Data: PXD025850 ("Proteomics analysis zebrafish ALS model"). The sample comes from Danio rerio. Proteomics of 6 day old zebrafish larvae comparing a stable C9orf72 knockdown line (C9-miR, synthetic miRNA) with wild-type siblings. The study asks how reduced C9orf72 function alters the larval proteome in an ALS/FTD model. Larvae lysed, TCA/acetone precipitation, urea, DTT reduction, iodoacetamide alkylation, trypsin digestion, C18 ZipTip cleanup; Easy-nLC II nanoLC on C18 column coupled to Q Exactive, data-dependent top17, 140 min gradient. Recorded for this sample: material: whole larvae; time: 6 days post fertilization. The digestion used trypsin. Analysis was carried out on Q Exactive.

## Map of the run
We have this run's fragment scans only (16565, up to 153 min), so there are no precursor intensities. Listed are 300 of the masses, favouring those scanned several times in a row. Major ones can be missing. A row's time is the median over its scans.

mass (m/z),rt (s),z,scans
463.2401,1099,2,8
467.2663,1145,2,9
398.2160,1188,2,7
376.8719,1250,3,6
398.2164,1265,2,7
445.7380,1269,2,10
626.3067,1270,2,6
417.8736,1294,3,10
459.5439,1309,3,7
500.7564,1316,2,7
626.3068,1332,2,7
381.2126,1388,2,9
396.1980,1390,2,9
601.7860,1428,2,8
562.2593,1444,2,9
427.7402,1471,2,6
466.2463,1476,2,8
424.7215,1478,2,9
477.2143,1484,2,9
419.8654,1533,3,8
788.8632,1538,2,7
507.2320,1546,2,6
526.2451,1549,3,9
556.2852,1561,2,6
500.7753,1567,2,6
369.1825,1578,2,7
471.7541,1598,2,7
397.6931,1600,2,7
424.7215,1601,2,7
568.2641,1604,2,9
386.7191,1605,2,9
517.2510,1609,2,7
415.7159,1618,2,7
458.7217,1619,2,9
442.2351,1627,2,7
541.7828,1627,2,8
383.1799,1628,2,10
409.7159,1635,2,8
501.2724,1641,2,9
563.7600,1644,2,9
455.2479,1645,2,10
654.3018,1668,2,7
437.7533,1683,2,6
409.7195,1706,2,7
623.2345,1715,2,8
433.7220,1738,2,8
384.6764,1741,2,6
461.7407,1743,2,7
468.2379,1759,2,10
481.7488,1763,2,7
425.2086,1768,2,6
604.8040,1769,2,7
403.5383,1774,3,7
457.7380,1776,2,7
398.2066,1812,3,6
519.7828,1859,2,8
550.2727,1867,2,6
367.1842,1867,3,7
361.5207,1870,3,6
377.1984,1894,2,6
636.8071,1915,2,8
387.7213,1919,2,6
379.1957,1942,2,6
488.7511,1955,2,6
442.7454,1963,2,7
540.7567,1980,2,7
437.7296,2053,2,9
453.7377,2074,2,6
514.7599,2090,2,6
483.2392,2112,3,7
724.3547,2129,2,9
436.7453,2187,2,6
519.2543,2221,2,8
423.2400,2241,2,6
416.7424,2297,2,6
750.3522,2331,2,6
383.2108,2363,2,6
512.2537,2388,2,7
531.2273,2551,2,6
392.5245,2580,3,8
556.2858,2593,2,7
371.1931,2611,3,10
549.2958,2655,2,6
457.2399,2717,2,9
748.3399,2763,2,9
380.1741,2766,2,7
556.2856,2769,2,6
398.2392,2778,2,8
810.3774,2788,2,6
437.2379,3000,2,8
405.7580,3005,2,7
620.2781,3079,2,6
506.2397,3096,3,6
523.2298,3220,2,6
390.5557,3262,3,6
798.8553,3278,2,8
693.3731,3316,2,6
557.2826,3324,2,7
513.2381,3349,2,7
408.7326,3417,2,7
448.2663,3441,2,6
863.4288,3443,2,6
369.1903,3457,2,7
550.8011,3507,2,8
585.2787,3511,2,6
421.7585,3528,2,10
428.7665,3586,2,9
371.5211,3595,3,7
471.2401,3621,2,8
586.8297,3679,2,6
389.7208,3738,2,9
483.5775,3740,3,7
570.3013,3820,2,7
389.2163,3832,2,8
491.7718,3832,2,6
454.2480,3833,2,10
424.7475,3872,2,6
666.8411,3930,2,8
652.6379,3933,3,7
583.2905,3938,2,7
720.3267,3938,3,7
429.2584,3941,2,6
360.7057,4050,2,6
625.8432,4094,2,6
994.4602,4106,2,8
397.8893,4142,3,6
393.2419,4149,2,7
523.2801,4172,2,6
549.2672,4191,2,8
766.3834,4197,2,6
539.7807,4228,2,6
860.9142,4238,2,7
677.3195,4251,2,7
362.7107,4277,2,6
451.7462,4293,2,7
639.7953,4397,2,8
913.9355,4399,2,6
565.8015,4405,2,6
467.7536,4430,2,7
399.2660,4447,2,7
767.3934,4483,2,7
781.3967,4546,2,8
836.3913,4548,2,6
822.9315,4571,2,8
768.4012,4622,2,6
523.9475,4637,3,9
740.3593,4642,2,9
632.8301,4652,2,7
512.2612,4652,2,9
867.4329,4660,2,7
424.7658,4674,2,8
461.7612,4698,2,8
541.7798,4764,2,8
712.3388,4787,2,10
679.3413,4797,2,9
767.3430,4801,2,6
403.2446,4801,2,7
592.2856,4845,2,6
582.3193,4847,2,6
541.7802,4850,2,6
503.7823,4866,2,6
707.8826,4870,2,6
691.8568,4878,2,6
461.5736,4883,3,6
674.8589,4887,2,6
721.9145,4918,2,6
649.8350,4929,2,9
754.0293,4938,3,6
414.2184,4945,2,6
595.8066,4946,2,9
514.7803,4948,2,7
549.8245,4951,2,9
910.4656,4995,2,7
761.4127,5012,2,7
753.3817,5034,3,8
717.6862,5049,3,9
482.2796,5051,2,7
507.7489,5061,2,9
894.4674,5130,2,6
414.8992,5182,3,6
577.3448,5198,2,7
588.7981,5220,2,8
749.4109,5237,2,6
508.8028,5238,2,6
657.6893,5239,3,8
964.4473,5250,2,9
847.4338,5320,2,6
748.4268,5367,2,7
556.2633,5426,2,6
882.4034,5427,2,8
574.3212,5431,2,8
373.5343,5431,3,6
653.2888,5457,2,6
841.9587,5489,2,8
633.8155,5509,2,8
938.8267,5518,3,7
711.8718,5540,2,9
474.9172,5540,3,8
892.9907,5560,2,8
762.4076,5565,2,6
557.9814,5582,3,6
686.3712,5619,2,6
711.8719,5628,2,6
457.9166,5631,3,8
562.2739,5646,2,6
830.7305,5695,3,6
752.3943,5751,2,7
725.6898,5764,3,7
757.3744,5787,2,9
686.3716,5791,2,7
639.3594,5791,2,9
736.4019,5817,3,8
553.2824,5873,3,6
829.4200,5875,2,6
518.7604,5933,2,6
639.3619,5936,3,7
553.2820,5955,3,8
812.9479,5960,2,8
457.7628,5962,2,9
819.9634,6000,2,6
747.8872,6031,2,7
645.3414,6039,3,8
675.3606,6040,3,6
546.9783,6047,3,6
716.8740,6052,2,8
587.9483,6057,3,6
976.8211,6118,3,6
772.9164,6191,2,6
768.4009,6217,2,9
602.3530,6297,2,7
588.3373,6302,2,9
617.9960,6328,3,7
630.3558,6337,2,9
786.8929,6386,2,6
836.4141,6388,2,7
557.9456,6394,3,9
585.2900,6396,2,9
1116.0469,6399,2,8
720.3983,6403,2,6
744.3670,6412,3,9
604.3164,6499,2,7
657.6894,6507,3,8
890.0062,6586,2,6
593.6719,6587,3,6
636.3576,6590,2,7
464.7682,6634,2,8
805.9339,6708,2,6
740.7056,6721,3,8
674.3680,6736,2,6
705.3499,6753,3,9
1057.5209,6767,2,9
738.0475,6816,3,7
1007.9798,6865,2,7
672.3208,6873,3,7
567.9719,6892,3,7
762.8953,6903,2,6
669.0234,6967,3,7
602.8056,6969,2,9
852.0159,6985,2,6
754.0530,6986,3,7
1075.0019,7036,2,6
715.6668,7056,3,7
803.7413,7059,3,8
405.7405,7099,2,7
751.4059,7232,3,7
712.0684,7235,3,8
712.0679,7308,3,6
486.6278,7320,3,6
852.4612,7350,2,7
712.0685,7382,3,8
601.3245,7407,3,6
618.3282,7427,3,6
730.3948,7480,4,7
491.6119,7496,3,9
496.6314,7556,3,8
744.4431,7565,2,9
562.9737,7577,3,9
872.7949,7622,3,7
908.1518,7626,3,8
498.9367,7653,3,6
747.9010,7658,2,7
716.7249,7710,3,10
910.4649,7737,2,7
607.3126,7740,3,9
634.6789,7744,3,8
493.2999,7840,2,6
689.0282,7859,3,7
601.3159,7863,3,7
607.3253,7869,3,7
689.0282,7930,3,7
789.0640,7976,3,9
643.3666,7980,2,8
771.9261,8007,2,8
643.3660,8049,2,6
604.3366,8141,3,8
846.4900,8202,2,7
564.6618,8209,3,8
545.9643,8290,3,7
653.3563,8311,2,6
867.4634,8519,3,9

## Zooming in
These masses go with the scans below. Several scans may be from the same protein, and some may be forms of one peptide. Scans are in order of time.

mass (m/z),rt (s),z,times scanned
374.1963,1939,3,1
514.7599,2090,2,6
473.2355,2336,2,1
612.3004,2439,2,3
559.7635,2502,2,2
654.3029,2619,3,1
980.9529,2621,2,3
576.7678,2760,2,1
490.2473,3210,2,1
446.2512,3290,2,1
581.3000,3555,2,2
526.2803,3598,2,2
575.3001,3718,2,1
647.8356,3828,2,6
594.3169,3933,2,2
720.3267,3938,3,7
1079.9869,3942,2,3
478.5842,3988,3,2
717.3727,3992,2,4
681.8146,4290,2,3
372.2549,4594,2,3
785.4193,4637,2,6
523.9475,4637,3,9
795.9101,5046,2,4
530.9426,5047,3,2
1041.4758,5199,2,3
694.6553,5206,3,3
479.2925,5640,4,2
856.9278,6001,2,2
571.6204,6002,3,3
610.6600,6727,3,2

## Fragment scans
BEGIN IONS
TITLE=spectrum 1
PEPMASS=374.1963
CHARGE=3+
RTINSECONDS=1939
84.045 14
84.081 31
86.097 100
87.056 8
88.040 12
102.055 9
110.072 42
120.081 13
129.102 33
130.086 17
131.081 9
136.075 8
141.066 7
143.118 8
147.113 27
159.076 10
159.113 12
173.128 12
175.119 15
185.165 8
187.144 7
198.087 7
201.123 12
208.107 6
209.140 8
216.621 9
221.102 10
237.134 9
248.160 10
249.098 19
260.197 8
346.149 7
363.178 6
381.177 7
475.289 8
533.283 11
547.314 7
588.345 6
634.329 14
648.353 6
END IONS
Top hit: QHPPADGSALK (confidence 0.80)
Protein: Aconitate hydratase, mitochondrial (aco2, Q6PEI6), if the peptide is right
Identified fragments: 84.045 (imm Q-NH3); 84.081 (imm K-NH3); 86.097 (imm L/I); 88.040 (imm D); 110.072 (imm H); 129.102 (y1-H2O); 130.086 (y1-NH3); 131.081 (int SA-CO); 141.066 (int SA-H2O); 147.113 (y1); 159.076 (int SA); 201.123 (y4-NH3++); 249.098 (b2-NH3); 260.197 (y2); 346.149 (b3-NH3); 363.178 (b3); 381.177 (int PPAD); 475.289 (y5)

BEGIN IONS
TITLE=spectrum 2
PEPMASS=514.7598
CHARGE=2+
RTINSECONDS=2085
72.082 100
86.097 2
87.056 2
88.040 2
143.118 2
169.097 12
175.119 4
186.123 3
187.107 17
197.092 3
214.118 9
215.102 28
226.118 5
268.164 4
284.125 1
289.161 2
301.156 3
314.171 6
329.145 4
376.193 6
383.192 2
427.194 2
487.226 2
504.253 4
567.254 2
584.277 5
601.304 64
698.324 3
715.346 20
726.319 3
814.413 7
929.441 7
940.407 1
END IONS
Top hit: VDVNPQSNR (confidence 0.99)
Protein: Aconitate hydratase, mitochondrial (aco2, Q6PEI6)
Identified fragments: 72.082 (imm V); 87.056 (imm N); 88.040 (imm D); 175.119 (y1); 186.123 (int VN-CO); 187.107 (a2); 197.092 (b2-H2O); 214.118 (int VN); 215.102 (b2); 226.118 (int PQ); 289.161 (y2); 301.156 (y5++); 314.171 (b3); 329.145 (int DVN); 376.193 (y3); 427.194 (int NPQS); 487.226 (y4-NH3); 504.253 (y4); 584.277 (y5-NH3); 601.304 (y5); 698.324 (y6-NH3); 715.346 (y6); 814.413 (y7); 929.441 (y8)

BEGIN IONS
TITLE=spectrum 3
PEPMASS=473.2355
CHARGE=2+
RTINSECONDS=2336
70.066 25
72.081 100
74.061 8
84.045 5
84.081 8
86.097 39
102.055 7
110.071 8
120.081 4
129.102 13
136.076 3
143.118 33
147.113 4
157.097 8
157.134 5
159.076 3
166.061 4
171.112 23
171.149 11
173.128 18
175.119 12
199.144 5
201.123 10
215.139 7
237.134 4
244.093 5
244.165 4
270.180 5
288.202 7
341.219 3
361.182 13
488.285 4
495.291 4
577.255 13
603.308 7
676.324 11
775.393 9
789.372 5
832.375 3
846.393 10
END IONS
Top hit: VGGEDAEIR (confidence 0.99)
Protein: RNA helicase (dhx9, A0A8M1P3F9)
Identified fragments: 72.081 (imm V); 84.045 (imm E-H2O); 86.097 (imm L/I); 102.055 (imm E); 129.102 (a2); 157.097 (b2); 175.119 (y1); 244.093 (int GGE); 288.202 (y2); 488.285 (y4); 603.308 (y5); 789.372 (y7); 846.393 (y8)

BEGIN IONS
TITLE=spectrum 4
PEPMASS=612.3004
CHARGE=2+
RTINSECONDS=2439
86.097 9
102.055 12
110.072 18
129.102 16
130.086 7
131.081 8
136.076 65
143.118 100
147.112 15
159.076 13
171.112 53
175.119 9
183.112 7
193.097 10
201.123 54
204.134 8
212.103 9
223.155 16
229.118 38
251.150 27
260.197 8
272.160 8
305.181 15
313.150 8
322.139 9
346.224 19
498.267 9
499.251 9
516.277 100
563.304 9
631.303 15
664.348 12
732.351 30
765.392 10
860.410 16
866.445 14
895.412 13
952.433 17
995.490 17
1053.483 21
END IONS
Top hit: AVTGYTDPNTGK (confidence 0.99)
Protein: Epiplakin isoform X1 (eppk1, A0AC58HX54)
Identified fragments: 129.102 (y1-H2O); 130.086 (y1-NH3); 131.081 (int TG-CO); 136.076 (imm Y); 143.118 (a2); 147.112 (y1); 159.076 (int TG); 171.112 (b2); 183.112 (int VT-H2O); 201.123 (int VT); 204.134 (y2); 212.103 (int PN); 272.160 (b3); 305.181 (y3); 313.150 (int PNT); 322.139 (int TGY); 498.267 (y5-H2O); 499.251 (y5-NH3); 516.277 (y5); 631.303 (y6); 732.351 (y7); 895.412 (y8); 952.433 (y9); 1053.483 (y10)
Another precursor seems to contribute: VEETTTSSELK (2+, m/z 612.30): 229.118 (b2); 260.197 (y2); 563.304 (y5); 664.348 (y6); 866.445 (y8); 995.490 (y9)

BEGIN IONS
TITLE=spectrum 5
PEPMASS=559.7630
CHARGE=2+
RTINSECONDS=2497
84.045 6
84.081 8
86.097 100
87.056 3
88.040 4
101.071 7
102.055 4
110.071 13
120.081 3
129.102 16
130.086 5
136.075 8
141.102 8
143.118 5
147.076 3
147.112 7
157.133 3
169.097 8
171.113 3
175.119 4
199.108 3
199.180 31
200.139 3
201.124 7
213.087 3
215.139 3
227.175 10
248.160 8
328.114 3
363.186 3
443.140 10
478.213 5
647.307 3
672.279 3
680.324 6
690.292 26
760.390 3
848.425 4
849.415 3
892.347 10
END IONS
Top hit: ILSDPDDDTK (confidence 0.99)
Protein: Epiplakin isoform X1 (eppk1, A0AC58HX54)
Identified fragments: 84.081 (imm K-NH3); 86.097 (imm L/I); 88.040 (imm D); 129.102 (y1-H2O); 130.086 (y1-NH3); 147.112 (y1); 199.180 (a2); 201.124 (int LS); 213.087 (int DP); 227.175 (b2); 248.160 (y2); 328.114 (int DPD); 363.186 (y3); 443.140 (int DPDD); 478.213 (y4); 672.279 (y6-H2O); 690.292 (y6); 892.347 (y8)

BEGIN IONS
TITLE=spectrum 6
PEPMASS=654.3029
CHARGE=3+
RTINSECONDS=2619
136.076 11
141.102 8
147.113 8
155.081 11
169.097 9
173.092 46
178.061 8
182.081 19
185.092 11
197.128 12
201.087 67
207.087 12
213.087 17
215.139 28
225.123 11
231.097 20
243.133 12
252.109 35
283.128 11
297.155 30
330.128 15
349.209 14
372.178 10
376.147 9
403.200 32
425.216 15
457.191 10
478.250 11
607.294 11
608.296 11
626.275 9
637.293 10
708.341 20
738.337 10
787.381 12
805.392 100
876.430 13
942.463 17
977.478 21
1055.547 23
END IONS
Top hit: AEEPAQQTETAPTEETTK (confidence 0.99)
Protein: MARCKS-related protein 1-A (marcksl1a, Q6PD99)
Identified fragments: 141.102 (int PA-CO); 147.113 (y1); 169.097 (int PA); 173.092 (a2); 201.087 (b2); 213.087 (int TE-H2O); 231.097 (int TE); 297.155 (int PAQ); 330.128 (b3); 349.209 (y3); 403.200 (y7++); 425.216 (int PAQQ); 457.191 (int PTEE); 478.250 (y4); 607.294 (y5); 626.275 (b6); 708.341 (y6); 787.381 (y7-H2O); 805.392 (y7); 876.430 (y8); 977.478 (y9)

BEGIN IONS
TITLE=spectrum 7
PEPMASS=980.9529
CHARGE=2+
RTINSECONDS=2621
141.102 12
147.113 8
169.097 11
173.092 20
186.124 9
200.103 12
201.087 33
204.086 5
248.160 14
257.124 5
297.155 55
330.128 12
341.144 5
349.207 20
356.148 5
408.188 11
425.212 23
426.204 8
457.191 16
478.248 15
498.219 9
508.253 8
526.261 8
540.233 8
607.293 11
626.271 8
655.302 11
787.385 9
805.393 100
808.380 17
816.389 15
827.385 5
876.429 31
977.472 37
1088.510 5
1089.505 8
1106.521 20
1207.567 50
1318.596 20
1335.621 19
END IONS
The same neutral mass as scan 6, at another charge and at about the same time. Shared peaks include that scan's b6, y1, y3, y4, y5, y7, y8 and y9.
Top hit: AEEPAQQTETAPTEETTK (confidence 0.99)
Protein: MARCKS-related protein 1-A (marcksl1a, Q6PD99)
Identified fragments: 141.102 (int PA-CO); 147.113 (y1); 169.097 (int PA); 173.092 (a2); 200.103 (int AQ); 201.087 (b2); 248.160 (y2); 257.124 (int QQ); 297.155 (int PAQ); 330.128 (b3); 349.207 (y3); 425.212 (int PAQQ); 457.191 (int PTEE); 478.248 (y4); 498.219 (b5); 526.261 (int PAQQT); 607.293 (y5); 626.271 (b6); 655.302 (int PAQQTE); 787.385 (y7-H2O); 805.393 (y7); 816.389 (y15++); 876.429 (y8); 977.472 (y9); 1088.510 (y10-H2O); 1106.521 (y10); 1207.567 (y11); 1318.596 (y12-NH3); 1335.621 (y12)

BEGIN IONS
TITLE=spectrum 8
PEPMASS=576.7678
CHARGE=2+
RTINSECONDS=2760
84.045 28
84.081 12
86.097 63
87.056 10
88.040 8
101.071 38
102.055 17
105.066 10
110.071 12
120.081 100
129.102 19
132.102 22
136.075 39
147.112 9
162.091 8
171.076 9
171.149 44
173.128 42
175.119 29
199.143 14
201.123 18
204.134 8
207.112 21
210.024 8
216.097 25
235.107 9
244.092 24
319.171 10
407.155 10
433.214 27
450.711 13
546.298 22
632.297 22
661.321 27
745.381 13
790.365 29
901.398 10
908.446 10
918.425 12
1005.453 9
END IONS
Top hit: FSQEDINSGR (confidence 0.99)
Protein: Chondroitin sulfate proteoglycan 4 isoform X1 (cspg4, A0AC58IX25)
Identified fragments: 84.045 (imm E-H2O); 86.097 (imm L/I); 87.056 (imm N); 88.040 (imm D); 101.071 (imm Q); 102.055 (imm E); 120.081 (imm F); 175.119 (y1); 207.112 (a2); 216.097 (int SQ); 235.107 (b2); 319.171 (y3); 433.214 (y4); 450.711 (y8-H2O++); 546.298 (y5); 661.321 (y6); 790.365 (y7); 901.398 (y8-NH3); 918.425 (y8); 1005.453 (y9)

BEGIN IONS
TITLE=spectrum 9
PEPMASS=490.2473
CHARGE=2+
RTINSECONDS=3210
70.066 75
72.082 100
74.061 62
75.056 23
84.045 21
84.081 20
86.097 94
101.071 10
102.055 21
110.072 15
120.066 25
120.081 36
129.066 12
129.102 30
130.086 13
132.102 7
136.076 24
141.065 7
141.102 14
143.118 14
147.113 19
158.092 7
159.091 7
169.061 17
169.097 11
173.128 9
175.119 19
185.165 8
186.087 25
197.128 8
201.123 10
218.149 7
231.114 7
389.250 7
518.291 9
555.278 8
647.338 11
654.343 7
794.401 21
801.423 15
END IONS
Top hit: GQFEEITR (confidence 0.99)
Protein: Chondroitin sulfate proteoglycan 4 isoform X1 (cspg4, A0AC58IX25)
Identified fragments: 74.061 (imm T); 84.045 (imm E-H2O); 86.097 (imm L/I); 101.071 (imm Q); 102.055 (imm E); 120.081 (imm F); 158.092 (a2); 169.061 (b2-NH3); 175.119 (y1); 186.087 (b2); 389.250 (y3); 518.291 (y4); 647.338 (y5); 794.401 (y6)

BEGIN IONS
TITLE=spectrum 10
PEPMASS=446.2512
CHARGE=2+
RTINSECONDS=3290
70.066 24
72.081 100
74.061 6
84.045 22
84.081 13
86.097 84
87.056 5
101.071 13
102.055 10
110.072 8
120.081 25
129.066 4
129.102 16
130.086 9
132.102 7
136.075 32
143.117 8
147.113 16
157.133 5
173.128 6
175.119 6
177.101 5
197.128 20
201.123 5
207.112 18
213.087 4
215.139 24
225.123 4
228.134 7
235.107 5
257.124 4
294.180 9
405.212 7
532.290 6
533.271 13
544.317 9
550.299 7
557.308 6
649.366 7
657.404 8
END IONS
Top hit: ELVQQFK (confidence 0.98)
Protein: Epiplakin isoform X1 (eppk1, A0AC58HX54)
Identified fragments: 72.081 (imm V); 84.045 (imm E-H2O); 84.081 (imm K-NH3); 86.097 (imm L/I); 101.071 (imm Q); 102.055 (a1); 120.081 (imm F); 129.102 (y1-H2O); 130.086 (y1-NH3); 147.113 (y1); 215.139 (a2); 225.123 (b2-H2O); 228.134 (int VQ); 257.124 (int QQ); 294.180 (y2); 405.212 (y3-NH3); 532.290 (y4-H2O); 533.271 (y4-NH3); 550.299 (y4); 649.366 (y5)

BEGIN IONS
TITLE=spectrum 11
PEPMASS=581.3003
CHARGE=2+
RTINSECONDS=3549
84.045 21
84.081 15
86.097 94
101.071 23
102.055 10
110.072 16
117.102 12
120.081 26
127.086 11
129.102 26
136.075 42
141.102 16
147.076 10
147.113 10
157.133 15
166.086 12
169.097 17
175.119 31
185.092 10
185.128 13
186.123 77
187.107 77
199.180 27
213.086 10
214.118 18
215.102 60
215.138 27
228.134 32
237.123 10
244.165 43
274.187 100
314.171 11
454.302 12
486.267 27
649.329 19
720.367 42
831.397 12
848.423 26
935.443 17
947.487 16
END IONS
Top hit: DVVQAYPDVR (confidence 0.99)
Protein: RNA helicase (dhx9, A0A8M1P3F9)
Identified fragments: 84.045 (imm Q-NH3); 101.071 (imm Q); 136.075 (imm Y); 175.119 (y1); 185.092 (int PD-CO); 187.107 (a2); 213.086 (int PD); 215.102 (b2); 228.134 (int VQ); 274.187 (y2); 314.171 (b3); 486.267 (y4); 649.329 (y5); 720.367 (y6); 831.397 (y7-NH3); 848.423 (y7); 947.487 (y8)

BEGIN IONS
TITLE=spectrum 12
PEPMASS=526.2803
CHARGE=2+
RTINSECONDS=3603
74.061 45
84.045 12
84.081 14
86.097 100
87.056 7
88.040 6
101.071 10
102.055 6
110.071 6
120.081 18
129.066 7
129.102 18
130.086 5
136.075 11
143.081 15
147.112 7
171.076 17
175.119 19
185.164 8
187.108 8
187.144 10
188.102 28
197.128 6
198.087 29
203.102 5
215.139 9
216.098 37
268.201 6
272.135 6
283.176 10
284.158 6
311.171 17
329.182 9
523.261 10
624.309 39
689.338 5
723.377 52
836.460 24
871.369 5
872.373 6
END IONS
Top hit: NTIVTSFNR (confidence 0.99)
Protein: Aconitate hydratase, mitochondrial (aco2, Q6PEI6)
Identified fragments: 74.061 (imm T); 86.097 (imm L/I); 87.056 (a1); 120.081 (imm F); 175.119 (y1); 187.144 (int TI-CO); 188.102 (a2); 197.128 (int TI-H2O); 198.087 (b2-H2O); 215.139 (int TI); 216.098 (b2); 272.135 (y2-NH3); 311.171 (b3-H2O); 329.182 (b3); 523.261 (y4); 624.309 (y5); 723.377 (y6); 836.460 (y7)

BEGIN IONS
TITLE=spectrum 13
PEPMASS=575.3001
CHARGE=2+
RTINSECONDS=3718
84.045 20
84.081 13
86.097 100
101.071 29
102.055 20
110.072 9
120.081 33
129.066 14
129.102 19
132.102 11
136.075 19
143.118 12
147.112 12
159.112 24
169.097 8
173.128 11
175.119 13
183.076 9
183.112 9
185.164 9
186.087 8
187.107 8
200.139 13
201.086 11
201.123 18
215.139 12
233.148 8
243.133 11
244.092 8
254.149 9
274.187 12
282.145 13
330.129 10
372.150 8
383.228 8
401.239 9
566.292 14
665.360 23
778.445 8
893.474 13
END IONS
Top hit: AGQDIVYEVR (confidence 0.99)
Protein: Chondroitin sulfate proteoglycan 4 isoform X1 (cspg4, A0AC58IX25)
Identified fragments: 84.045 (imm E-H2O); 86.097 (imm L/I); 101.071 (a2); 102.055 (imm E); 129.066 (b2); 136.075 (imm Y); 175.119 (y1); 186.087 (int GQ); 244.092 (int QD); 274.187 (y2); 372.150 (b4); 566.292 (y4); 665.360 (y5); 778.445 (y6); 893.474 (y7)

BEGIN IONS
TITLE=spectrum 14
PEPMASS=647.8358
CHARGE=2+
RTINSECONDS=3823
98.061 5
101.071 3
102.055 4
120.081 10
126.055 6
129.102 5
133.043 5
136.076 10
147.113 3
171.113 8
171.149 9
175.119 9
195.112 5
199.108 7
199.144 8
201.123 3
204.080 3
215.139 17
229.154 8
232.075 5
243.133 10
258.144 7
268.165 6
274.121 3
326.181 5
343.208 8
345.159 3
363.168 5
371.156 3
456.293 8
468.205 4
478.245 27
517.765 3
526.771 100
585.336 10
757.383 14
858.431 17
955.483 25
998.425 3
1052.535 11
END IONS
Top hit: LEPPTGDELPAR (confidence 0.99)
Protein: Aconitate hydratase, mitochondrial (aco2, Q6PEI6)
Identified fragments: 102.055 (imm E); 171.113 (int PT-CO); 175.119 (y1); 195.112 (int PP); 199.108 (int PT); 215.139 (a2); 243.133 (b2); 326.181 (y3-NH3); 343.208 (y3); 371.156 (int PTGD); 456.293 (y4); 468.205 (int PPTGD); 478.245 (y9++); 517.765 (y10-H2O++); 526.771 (y10++); 585.336 (y5); 757.383 (y7); 858.431 (y8); 955.483 (y9); 1052.535 (y10)

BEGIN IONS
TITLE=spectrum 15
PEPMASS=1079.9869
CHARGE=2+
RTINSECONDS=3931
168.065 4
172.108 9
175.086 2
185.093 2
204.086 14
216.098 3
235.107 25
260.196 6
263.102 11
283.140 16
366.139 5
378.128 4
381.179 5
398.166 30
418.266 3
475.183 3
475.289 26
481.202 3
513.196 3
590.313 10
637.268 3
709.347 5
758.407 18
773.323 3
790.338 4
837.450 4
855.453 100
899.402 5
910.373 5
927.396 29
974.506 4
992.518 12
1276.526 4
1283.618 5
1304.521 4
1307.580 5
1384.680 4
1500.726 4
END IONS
Top hit: DFDPGQDTYQHPPADGSALK (confidence 0.99)
Protein: Aconitate hydratase, mitochondrial (aco2, Q6PEI6)
Identified fragments: 216.098 (int GSA); 235.107 (a2); 260.196 (y2); 263.102 (b2); 283.140 (int PGQ); 378.128 (b3); 381.179 (int PPAD); 398.166 (int DPGQ); 418.266 (y4); 475.183 (b4); 475.289 (y5); 590.313 (y6); 758.407 (y8); 837.450 (y9-H2O); 855.453 (y9); 974.506 (y10-H2O); 992.518 (y10); 1276.526 (a11); 1283.618 (y12); 1304.521 (b11); 1384.680 (y13)

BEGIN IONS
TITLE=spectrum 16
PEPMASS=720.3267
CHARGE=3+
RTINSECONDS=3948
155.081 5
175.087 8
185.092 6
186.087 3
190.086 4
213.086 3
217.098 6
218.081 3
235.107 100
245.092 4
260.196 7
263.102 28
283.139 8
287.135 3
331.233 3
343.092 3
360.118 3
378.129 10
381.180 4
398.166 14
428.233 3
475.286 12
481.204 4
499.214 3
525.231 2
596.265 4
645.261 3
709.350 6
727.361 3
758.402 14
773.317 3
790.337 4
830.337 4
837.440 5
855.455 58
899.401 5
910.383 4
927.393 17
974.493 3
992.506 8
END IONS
Same neutral mass as scan 15, at another charge and at about the same time. Shared peaks include scan 15's b2, b3, y2, y5, y8, y9 and y10.
Top hit: DFDPGQDTYQHPPADGSALK (confidence 0.90)
Protein: Aconitate hydratase, mitochondrial (aco2, Q6PEI6)
Identified fragments: 155.081 (int PG); 185.092 (int DP-CO); 186.087 (int GQ); 213.086 (int DP); 235.107 (a2); 245.092 (b2-H2O); 260.196 (y2); 263.102 (b2); 283.139 (int PGQ); 331.233 (y3); 360.118 (b3-H2O); 378.129 (b3); 398.166 (int DPGQ); 428.233 (y9++); 475.286 (y5); 499.214 (int PGQDT); 525.231 (int PPADGS); 758.402 (y8); 837.440 (y9-H2O); 855.455 (y9); 992.506 (y10)

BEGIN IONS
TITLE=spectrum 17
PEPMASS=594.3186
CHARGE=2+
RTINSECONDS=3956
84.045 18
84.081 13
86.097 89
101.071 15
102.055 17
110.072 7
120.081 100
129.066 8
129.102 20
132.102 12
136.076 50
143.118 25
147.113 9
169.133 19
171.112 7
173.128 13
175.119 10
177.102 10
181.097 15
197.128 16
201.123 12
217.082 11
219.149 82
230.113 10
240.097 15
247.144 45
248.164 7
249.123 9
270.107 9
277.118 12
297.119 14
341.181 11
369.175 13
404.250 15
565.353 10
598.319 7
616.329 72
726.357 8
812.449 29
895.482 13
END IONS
Top hit: VFEPVPDGVTK (confidence 0.99)
Protein: RNA helicase (dhx9, A0A8M1P3F9)
Identified fragments: 84.045 (imm E-H2O); 84.081 (imm K-NH3); 102.055 (imm E); 120.081 (imm F); 129.102 (y1-H2O); 147.113 (y1); 169.133 (int PV-CO); 173.128 (int VT-CO); 197.128 (int PV); 201.123 (int VT); 219.149 (a2); 247.144 (b2); 249.123 (int FE-CO); 270.107 (int PDG); 277.118 (int FE); 369.175 (int VPDG); 404.250 (y4); 598.319 (y6-H2O); 616.329 (y6); 812.449 (y8)

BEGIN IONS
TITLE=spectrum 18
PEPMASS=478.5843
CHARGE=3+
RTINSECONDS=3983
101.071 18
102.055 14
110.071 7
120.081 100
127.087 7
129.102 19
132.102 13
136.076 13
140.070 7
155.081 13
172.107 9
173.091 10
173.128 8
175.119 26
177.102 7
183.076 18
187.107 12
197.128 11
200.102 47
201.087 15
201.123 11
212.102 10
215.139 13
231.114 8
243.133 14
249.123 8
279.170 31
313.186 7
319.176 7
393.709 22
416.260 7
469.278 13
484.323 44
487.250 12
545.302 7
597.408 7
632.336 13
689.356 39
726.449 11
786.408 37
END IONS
Top hit: AQFTVTPGSEQIR (confidence 0.99)
Protein: Aconitate hydratase, mitochondrial (aco2, Q6PEI6)
Identified fragments: 101.071 (imm Q); 102.055 (imm E); 120.081 (imm F); 127.087 (int PG-CO); 155.081 (int PG); 172.107 (a2); 173.128 (int TV-CO); 175.119 (y1); 183.076 (b2-NH3); 200.102 (b2); 201.123 (int TV); 231.114 (int FT-H2O); 249.123 (int FT); 319.176 (a3); 393.709 (y7++); 416.260 (y3); 545.302 (y4); 632.336 (y5); 689.356 (y6); 786.408 (y7)

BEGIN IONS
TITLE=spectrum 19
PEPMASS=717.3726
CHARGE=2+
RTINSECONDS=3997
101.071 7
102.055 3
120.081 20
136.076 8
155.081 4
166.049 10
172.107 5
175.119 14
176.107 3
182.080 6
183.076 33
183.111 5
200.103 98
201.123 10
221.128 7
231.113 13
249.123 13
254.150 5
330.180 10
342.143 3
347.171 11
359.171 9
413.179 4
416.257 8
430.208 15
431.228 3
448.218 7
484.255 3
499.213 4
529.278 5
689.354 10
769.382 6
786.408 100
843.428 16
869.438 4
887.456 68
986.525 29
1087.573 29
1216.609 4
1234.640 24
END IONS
Same neutral mass as scan 18, in a different charge state and at about the same time. The peaks in common include scan 18's b2, y1, y3, y6 and y7.
Top hit: AQFTVTPGSEQIR (confidence 0.99)
Protein: Aconitate hydratase, mitochondrial (aco2, Q6PEI6)
Identified fragments: 101.071 (imm Q); 102.055 (imm E); 120.081 (imm F); 155.081 (int PG); 172.107 (a2); 175.119 (y1); 183.076 (b2-NH3); 183.111 (int TV-H2O); 200.103 (b2); 201.123 (int TV); 221.128 (int FT-CO); 231.113 (int FT-H2O); 249.123 (int FT); 347.171 (b3); 416.257 (y3); 430.208 (b4-H2O); 448.218 (b4); 499.213 (int PGSEQ); 529.278 (b5-H2O); 689.354 (y6); 769.382 (y7-NH3); 786.408 (y7); 869.438 (y8-H2O); 887.456 (y8); 986.525 (y9); 1087.573 (y10); 1234.640 (y11)

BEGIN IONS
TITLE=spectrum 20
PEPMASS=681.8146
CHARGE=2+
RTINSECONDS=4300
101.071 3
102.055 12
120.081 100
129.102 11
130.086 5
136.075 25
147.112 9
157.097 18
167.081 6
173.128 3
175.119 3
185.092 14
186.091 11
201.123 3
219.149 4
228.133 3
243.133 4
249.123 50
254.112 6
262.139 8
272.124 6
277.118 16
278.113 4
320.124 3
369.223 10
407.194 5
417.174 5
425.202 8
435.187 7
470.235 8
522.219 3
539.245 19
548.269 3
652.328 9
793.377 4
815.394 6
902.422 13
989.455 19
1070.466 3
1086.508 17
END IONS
Top hit: FEPSSYINYDK (confidence 0.99)
Protein: Aconitate hydratase, mitochondrial (aco2, Q6PEI6)
Identified fragments: 102.055 (imm E); 120.081 (imm F); 129.102 (y1-H2O); 130.086 (y1-NH3); 136.075 (imm Y); 147.112 (y1); 157.097 (int PS-CO); 167.081 (int PS-H2O); 185.092 (int PS); 228.133 (int IN); 249.123 (a2); 254.112 (int PSS-H2O); 262.139 (y2); 272.124 (int PSS); 277.118 (b2); 278.113 (int NY); 407.194 (y3-H2O); 425.202 (y3); 435.187 (int PSSY); 522.219 (y4-NH3); 539.245 (y4); 548.269 (int PSSYI); 652.328 (y5); 815.394 (y6); 902.422 (y7); 989.455 (y8); 1086.508 (y9)

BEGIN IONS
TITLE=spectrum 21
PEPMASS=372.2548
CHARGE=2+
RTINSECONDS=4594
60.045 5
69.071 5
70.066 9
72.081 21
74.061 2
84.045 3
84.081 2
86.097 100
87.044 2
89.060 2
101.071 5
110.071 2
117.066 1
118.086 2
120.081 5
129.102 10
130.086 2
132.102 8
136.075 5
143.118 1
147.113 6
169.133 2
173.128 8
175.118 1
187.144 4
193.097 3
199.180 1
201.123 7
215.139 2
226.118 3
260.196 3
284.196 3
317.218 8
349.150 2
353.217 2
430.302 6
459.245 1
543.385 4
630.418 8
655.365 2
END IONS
Top hit: ISIIGLK (confidence 0.95)
Protein: Aconitate hydratase, mitochondrial (aco2, Q6PEI6)
Identified fragments: 60.045 (imm S); 84.081 (imm K-NH3); 86.097 (imm L/I); 129.102 (y1-H2O); 130.086 (y1-NH3); 147.113 (y1); 173.128 (a2); 201.123 (b2); 260.196 (y2); 284.196 (int IIG); 317.218 (y3); 430.302 (y4); 543.385 (y5); 630.418 (y6)

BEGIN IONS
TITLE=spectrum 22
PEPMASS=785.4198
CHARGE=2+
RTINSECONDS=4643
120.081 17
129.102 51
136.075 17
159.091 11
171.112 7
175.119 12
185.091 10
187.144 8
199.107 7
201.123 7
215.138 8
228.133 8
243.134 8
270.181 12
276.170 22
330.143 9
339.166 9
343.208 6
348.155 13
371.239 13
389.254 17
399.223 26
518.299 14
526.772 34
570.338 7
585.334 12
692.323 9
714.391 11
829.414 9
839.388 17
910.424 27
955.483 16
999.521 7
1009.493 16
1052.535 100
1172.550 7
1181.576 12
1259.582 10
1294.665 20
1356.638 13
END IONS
Against scan 14, this peptide measures about 275.17 Da heavier. Recurring here: that scan's y1, y3, y5, y9, y10 and y10++. Shifted by that mass: scan 14's b2 to 518.299 (b4 here).
Top hit: FKLEPPTGDELPAR (confidence 0.99)
Protein: Aconitate hydratase, mitochondrial (aco2, Q6PEI6)
Identified fragments: 120.081 (imm F); 171.112 (int PT-CO); 175.119 (y1); 199.107 (int PT); 243.134 (int LE); 276.170 (b2); 343.208 (y3); 371.239 (b3-H2O); 389.254 (b3); 518.299 (b4); 526.772 (y10++); 585.334 (y5); 955.483 (y9); 1052.535 (y10); 1181.576 (y11); 1294.665 (y12)
Another precursor seems to contribute: ITPSYVAFTTEGER (2+, m/z 785.89): 215.138 (b2); 399.223 (b4); 692.323 (y6); 839.388 (y7); 910.424 (y8); 1009.493 (y9); 1172.550 (y10); 1259.582 (y11); 1356.638 (y12)

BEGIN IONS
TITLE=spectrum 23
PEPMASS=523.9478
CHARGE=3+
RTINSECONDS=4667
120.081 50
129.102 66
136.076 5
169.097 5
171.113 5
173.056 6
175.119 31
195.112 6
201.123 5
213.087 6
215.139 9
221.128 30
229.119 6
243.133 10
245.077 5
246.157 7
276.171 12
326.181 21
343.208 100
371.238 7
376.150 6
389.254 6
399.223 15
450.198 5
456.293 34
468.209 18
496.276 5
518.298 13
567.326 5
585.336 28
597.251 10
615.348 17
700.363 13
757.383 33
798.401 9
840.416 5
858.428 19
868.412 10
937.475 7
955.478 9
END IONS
The same neutral mass as scan 22, at another charge and at about the same time. The peaks in common include that scan's b2, b3, b4, y1, y3, y5 and y9.
Top hit: FKLEPPTGDELPAR (confidence 0.99)
Protein: Aconitate hydratase, mitochondrial (aco2, Q6PEI6)
Identified fragments: 120.081 (imm F); 169.097 (int PA); 173.056 (int GD); 175.119 (y1); 195.112 (int PP); 215.139 (int LE-CO); 243.133 (int LE); 245.077 (int DE); 246.157 (y2); 276.171 (b2); 326.181 (y3-NH3); 343.208 (y3); 389.254 (b3); 456.293 (y4); 468.209 (int PPTGD); 518.298 (b4); 567.326 (y5-H2O); 585.336 (y5); 597.251 (int PPTGDE); 615.348 (b5); 700.363 (y6); 757.383 (y7); 840.416 (y8-H2O); 858.428 (y8); 937.475 (y9-H2O); 955.478 (y9)

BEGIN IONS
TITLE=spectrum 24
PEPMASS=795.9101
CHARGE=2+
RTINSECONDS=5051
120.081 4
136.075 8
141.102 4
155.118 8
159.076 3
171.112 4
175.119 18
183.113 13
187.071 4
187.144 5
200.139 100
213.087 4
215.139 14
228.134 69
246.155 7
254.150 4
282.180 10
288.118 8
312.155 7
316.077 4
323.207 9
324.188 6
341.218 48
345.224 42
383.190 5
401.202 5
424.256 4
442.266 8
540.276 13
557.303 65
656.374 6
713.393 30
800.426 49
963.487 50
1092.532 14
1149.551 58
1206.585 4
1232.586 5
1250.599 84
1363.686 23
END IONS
Top hit: NLLTGEYSGVPDVAR (confidence 0.99)
Protein: Aconitate hydratase, mitochondrial (aco2, Q6PEI6)
Identified fragments: 136.075 (imm Y); 159.076 (int TG); 171.112 (int VA); 175.119 (y1); 187.071 (int GE); 187.144 (int LT-CO); 200.139 (a2); 213.087 (int PD); 215.139 (int LT); 228.134 (b2); 246.155 (y2); 254.150 (int GVP); 288.118 (int TGE); 312.155 (int VPD); 323.207 (b3-H2O); 324.188 (b3-NH3); 341.218 (b3); 345.224 (y3); 383.190 (int PDVA); 401.202 (int LTGE); 424.256 (b4-H2O); 442.266 (b4); 540.276 (y5-NH3); 557.303 (y5); 656.374 (y6); 713.393 (y7); 800.426 (y8); 963.487 (y9); 1092.532 (y10); 1149.551 (y11); 1232.586 (y12-H2O); 1250.599 (y12); 1363.686 (y13)

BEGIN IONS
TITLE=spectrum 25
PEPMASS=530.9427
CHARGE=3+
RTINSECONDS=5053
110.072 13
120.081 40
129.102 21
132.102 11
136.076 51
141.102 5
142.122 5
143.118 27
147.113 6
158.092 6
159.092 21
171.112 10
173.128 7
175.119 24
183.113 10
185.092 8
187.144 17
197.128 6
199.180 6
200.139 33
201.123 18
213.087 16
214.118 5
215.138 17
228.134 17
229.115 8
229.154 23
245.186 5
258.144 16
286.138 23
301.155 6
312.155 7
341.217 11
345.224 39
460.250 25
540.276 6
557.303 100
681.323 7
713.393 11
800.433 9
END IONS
Same neutral mass as scan 24, at another charge and at about the same time. The peaks in common include that scan's b2, b3, y1, y3, y5 and y7.
Top hit: NLLTGEYSGVPDVAR (confidence 0.99)
Protein: Aconitate hydratase, mitochondrial (aco2, Q6PEI6)
Identified fragments: 136.076 (imm Y); 143.118 (int VA-CO); 158.092 (y1-NH3); 171.112 (int VA); 175.119 (y1); 185.092 (int PD-CO); 187.144 (int LT-CO); 197.128 (int VP); 200.139 (a2); 213.087 (int PD); 215.138 (int LT); 228.134 (b2); 286.138 (int DVA); 312.155 (int VPD); 341.217 (b3); 345.224 (y3); 460.250 (y4); 540.276 (y5-NH3); 557.303 (y5); 713.393 (y7)

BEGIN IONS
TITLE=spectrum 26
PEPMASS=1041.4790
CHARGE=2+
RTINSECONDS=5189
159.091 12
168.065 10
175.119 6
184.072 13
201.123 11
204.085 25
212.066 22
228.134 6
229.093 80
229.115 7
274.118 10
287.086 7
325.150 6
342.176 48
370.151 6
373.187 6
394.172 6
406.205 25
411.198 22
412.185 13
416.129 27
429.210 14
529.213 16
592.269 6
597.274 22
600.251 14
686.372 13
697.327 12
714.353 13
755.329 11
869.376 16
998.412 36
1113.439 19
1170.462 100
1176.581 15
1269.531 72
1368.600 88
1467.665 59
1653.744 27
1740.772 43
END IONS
Top hit: NNISWVVVGDENYGEGSSR (confidence 0.99)
Protein: Aconitate hydratase, mitochondrial (aco2, Q6PEI6)
Identified fragments: 159.091 (imm W); 175.119 (y1); 201.123 (int IS); 212.066 (b2-NH3); 228.134 (int NI); 229.093 (b2); 274.118 (int SW); 325.150 (b3-NH3); 342.176 (b3); 373.187 (int SWV); 406.205 (y4); 411.198 (b4-H2O); 412.185 (b4-NH3); 429.210 (b4); 592.269 (y6); 597.274 (b5-H2O); 697.327 (b6-NH3); 714.353 (b6); 755.329 (y7); 869.376 (y8); 998.412 (y9); 1113.439 (y10); 1170.462 (y11); 1269.531 (y12); 1368.600 (y13); 1467.665 (y14); 1653.744 (y15); 1740.772 (y16)

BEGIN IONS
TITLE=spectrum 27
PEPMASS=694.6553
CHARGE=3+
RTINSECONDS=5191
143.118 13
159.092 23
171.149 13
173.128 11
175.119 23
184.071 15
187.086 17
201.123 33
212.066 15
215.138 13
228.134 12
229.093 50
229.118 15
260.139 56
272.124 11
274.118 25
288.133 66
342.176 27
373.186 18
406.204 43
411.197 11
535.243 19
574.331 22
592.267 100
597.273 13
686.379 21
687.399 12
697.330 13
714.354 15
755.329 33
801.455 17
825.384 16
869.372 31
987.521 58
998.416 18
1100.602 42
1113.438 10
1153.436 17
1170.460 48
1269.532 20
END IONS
Same neutral mass as scan 26, in a different charge state and at about the same time. Shared peaks include that scan's y4, y6, y7, y8, y9, y10, y11 and y12.
Top hit: NNISWVVVGDENYGEGSSR (confidence 0.99)
Protein: Aconitate hydratase, mitochondrial (aco2, Q6PEI6)
Identified fragments: 159.092 (imm W); 173.128 (int IS-CO); 175.119 (y1); 201.123 (int IS); 212.066 (b2-NH3); 228.134 (int NI); 229.093 (b2); 272.124 (int VGD); 274.118 (int SW); 342.176 (b3); 373.186 (int SWV); 406.204 (y4); 411.197 (b4-H2O); 535.243 (y5); 592.267 (y6); 597.273 (b5-H2O); 697.330 (b6-NH3); 714.354 (b6); 755.329 (y7); 869.372 (y8); 998.416 (y9); 1113.438 (y10); 1153.436 (y11-NH3); 1170.460 (y11); 1269.532 (y12)

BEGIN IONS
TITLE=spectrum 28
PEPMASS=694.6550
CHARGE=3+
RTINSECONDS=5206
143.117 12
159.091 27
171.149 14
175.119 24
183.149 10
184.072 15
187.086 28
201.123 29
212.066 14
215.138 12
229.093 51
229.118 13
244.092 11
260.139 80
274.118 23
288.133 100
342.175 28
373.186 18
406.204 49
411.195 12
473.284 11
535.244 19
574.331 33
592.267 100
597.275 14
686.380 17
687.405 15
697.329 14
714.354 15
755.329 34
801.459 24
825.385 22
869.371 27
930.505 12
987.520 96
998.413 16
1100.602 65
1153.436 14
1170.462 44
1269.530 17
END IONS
The same neutral mass as scan 26, at another charge and at about the same time. Shared peaks include that scan's y1, y4, y6, y7, y8, y9, y11 and y12.
Top hit: NNISWVVVGDENYGEGSSR (confidence 0.99)
Protein: Aconitate hydratase, mitochondrial (aco2, Q6PEI6)
Identified fragments: 159.091 (imm W); 175.119 (y1); 201.123 (int IS); 212.066 (b2-NH3); 229.093 (b2); 244.092 (int EN); 274.118 (int SW); 342.175 (b3); 373.186 (int SWV); 406.204 (y4); 411.195 (b4-H2O); 535.244 (y5); 592.267 (y6); 597.275 (b5-H2O); 697.329 (b6-NH3); 714.354 (b6); 755.329 (y7); 869.371 (y8); 998.413 (y9); 1153.436 (y11-NH3); 1170.462 (y11); 1269.530 (y12)

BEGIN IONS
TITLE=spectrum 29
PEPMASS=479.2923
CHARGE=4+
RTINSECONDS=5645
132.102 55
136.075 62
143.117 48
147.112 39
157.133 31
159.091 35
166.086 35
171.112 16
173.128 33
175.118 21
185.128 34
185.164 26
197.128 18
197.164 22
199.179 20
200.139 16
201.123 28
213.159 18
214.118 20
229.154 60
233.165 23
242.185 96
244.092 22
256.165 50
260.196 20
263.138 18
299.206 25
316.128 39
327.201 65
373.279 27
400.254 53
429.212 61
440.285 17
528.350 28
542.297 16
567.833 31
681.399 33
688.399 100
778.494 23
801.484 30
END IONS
Top hit: LAAAILGGIDQIHIKPGVK (confidence 0.99)
Protein: rRNA 2'-O-methyltransferase fibrillarin (fbl, Q7ZTZ4)
Identified fragments: 147.112 (y1); 157.133 (a2); 185.128 (b2); 214.118 (int AAA); 229.154 (y2-NH3); 256.165 (b3); 299.206 (a4); 327.201 (b4); 400.254 (y4); 440.285 (b5); 528.350 (y5); 567.833 (y10++); 681.399 (y13++); 778.494 (y7)

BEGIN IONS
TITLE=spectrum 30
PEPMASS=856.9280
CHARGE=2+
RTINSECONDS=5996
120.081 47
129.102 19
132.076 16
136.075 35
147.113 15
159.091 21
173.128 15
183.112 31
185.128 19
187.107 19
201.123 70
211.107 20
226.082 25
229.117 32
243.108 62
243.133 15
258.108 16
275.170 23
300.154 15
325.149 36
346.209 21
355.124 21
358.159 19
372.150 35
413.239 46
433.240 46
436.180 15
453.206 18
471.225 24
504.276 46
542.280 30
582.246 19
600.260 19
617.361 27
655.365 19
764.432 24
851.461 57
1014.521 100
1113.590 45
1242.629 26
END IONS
Top hit: EVNQEVYSFLASAGAK (confidence 0.99)
Protein: Aconitate hydratase, mitochondrial (aco2, Q6PEI6)
Identified fragments: 120.081 (imm F); 129.102 (y1-H2O); 136.075 (imm Y); 147.113 (y1); 185.128 (int LA); 201.123 (a2); 211.107 (b2-H2O); 229.117 (b2); 243.108 (int NQ); 258.108 (int QE); 275.170 (y3); 325.149 (b3-H2O); 346.209 (y4); 372.150 (int NQE); 433.240 (y5); 453.206 (b4-H2O); 504.276 (y6); 582.246 (b5-H2O); 600.260 (b5); 617.361 (y7); 764.432 (y8); 851.461 (y9); 1014.521 (y10); 1113.590 (y11); 1242.629 (y12)

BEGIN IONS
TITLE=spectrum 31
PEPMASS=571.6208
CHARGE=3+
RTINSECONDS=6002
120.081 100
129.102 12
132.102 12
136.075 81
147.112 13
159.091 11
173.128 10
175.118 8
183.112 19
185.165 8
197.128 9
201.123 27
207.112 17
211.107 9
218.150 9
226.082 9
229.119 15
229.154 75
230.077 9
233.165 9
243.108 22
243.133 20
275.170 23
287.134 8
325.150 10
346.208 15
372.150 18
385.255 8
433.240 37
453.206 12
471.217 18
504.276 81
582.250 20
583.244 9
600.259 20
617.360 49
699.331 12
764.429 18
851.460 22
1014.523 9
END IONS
The same neutral mass as scan 30, at another charge and at about the same time. The peaks in common include scan 30's y3, y4, y5, y6, y7, y8, y9 and y10.
Top hit: EVNQEVYSFLASAGAK (confidence 0.99)
Protein: Aconitate hydratase, mitochondrial (aco2, Q6PEI6)
Identified fragments: 120.081 (imm F); 129.102 (y1-H2O); 136.075 (imm Y); 147.112 (y1); 201.123 (a2); 211.107 (b2-H2O); 218.150 (y2); 229.119 (b2); 243.108 (int NQ); 275.170 (y3); 287.134 (int ASAG); 325.150 (b3-H2O); 346.208 (y4); 372.150 (int NQE); 433.240 (y5); 453.206 (b4-H2O); 471.217 (b4); 504.276 (y6); 582.250 (b5-H2O); 600.259 (b5); 617.360 (y7); 699.331 (b6); 764.429 (y8); 851.460 (y9); 1014.523 (y10)

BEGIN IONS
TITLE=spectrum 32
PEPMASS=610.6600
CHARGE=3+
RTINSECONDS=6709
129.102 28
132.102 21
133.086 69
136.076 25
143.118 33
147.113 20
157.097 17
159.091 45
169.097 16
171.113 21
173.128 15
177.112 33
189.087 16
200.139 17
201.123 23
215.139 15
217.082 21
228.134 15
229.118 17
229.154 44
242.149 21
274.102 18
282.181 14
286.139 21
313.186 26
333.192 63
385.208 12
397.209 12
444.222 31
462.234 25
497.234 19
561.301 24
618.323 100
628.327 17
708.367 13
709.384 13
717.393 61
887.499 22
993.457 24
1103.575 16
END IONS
Top hit: LSVEQAVSEGIVGVEWK (confidence 0.99)
Protein: Epiplakin isoform X1 (eppk1, A0AC58HX54)
Identified fragments: 129.102 (y1-H2O); 143.118 (int AV-CO); 147.113 (y1); 157.097 (int VG); 159.091 (imm W); 171.113 (int AV); 173.128 (a2); 189.087 (int SE-CO); 201.123 (b2); 217.082 (int SE); 229.118 (int VE); 274.102 (int SEG); 282.181 (b3-H2O); 286.139 (int GVE); 333.192 (y2); 385.208 (int VGVE); 444.222 (y3-H2O); 462.234 (y3); 561.301 (y4); 618.323 (y5); 628.327 (b6); 709.384 (b7-H2O); 717.393 (y6); 887.499 (y8); 1103.575 (y10)

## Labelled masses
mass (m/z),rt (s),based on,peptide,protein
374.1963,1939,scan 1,QHPPADGSALK (uncertain),"aco2, if the peptide is right"
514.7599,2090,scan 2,VDVNPQSNR,aco2
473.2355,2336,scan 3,VGGEDAEIR,dhx9
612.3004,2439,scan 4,AVTGYTDPNTGK,eppk1
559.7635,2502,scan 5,ILSDPDDDTK,eppk1
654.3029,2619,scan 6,AEEPAQQTETAPTEETTK,marcksl1a
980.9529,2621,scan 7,AEEPAQQTETAPTEETTK,marcksl1a
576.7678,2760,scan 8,FSQEDINSGR,cspg4
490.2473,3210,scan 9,GQFEEITR,cspg4
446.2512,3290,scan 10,ELVQQFK,eppk1
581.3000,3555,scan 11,DVVQAYPDVR,dhx9
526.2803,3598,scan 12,NTIVTSFNR,aco2
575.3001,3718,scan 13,AGQDIVYEVR,cspg4
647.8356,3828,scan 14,LEPPTGDELPAR,aco2
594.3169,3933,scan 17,VFEPVPDGVTK,dhx9
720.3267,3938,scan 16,DFDPGQDTYQHPPADGSALK,aco2
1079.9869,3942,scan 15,DFDPGQDTYQHPPADGSALK,aco2
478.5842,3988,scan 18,AQFTVTPGSEQIR,aco2
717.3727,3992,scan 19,AQFTVTPGSEQIR,aco2
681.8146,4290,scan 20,FEPSSYINYDK,aco2
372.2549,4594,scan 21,ISIIGLK,aco2
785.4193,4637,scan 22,FKLEPPTGDELPAR,aco2
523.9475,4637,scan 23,FKLEPPTGDELPAR,aco2
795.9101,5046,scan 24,NLLTGEYSGVPDVAR,aco2
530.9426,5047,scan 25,NLLTGEYSGVPDVAR,aco2
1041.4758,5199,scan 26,NNISWVVVGDENYGEGSSR,aco2
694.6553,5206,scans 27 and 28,NNISWVVVGDENYGEGSSR,aco2
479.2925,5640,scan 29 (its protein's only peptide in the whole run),LAAAILGGIDQIHIKPGVK,fbl (rests on one peptide)
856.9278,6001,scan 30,EVNQEVYSFLASAGAK,aco2
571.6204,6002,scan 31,EVNQEVYSFLASAGAK,aco2
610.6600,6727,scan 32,LSVEQAVSEGIVGVEWK,eppk1

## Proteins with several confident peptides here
- Scans 2, 12, 14, 15, 16, 18, 19, 20, 21, 22, 23, 24, 25, 26, 27, 28, 30 and 31: 11 peptides of Aconitate hydratase, mitochondrial (aco2, Q6PEI6). These scans cover residues 39-49, 147-162, 414-426, 468-476, 524-566, 636-650, 655-673 and 726-732 of its 782 residues. Scan 1 may belong here too.
- Scans 3, 11 and 17: 3 peptides of RNA helicase (dhx9, A0A8M1P3F9). These scans cover residues 536-545, 704-714 and 936-944 of its 1270 residues.
- Scans 4, 5, 10 and 32: 4 peptides of Epiplakin isoform X1 (eppk1, A0AC58HX54). These scans cover residues 1798-1804, 1948-1964, 1973-1984 and 2042-2051 of its 5476 residues.
- Scans 8, 9 and 13: 3 peptides of Chondroitin sulfate proteoglycan 4 isoform X1 (cspg4, A0AC58IX25). These scans cover residues 1629-1636, 1734-1743 and 1888-1897 of its 2305 residues.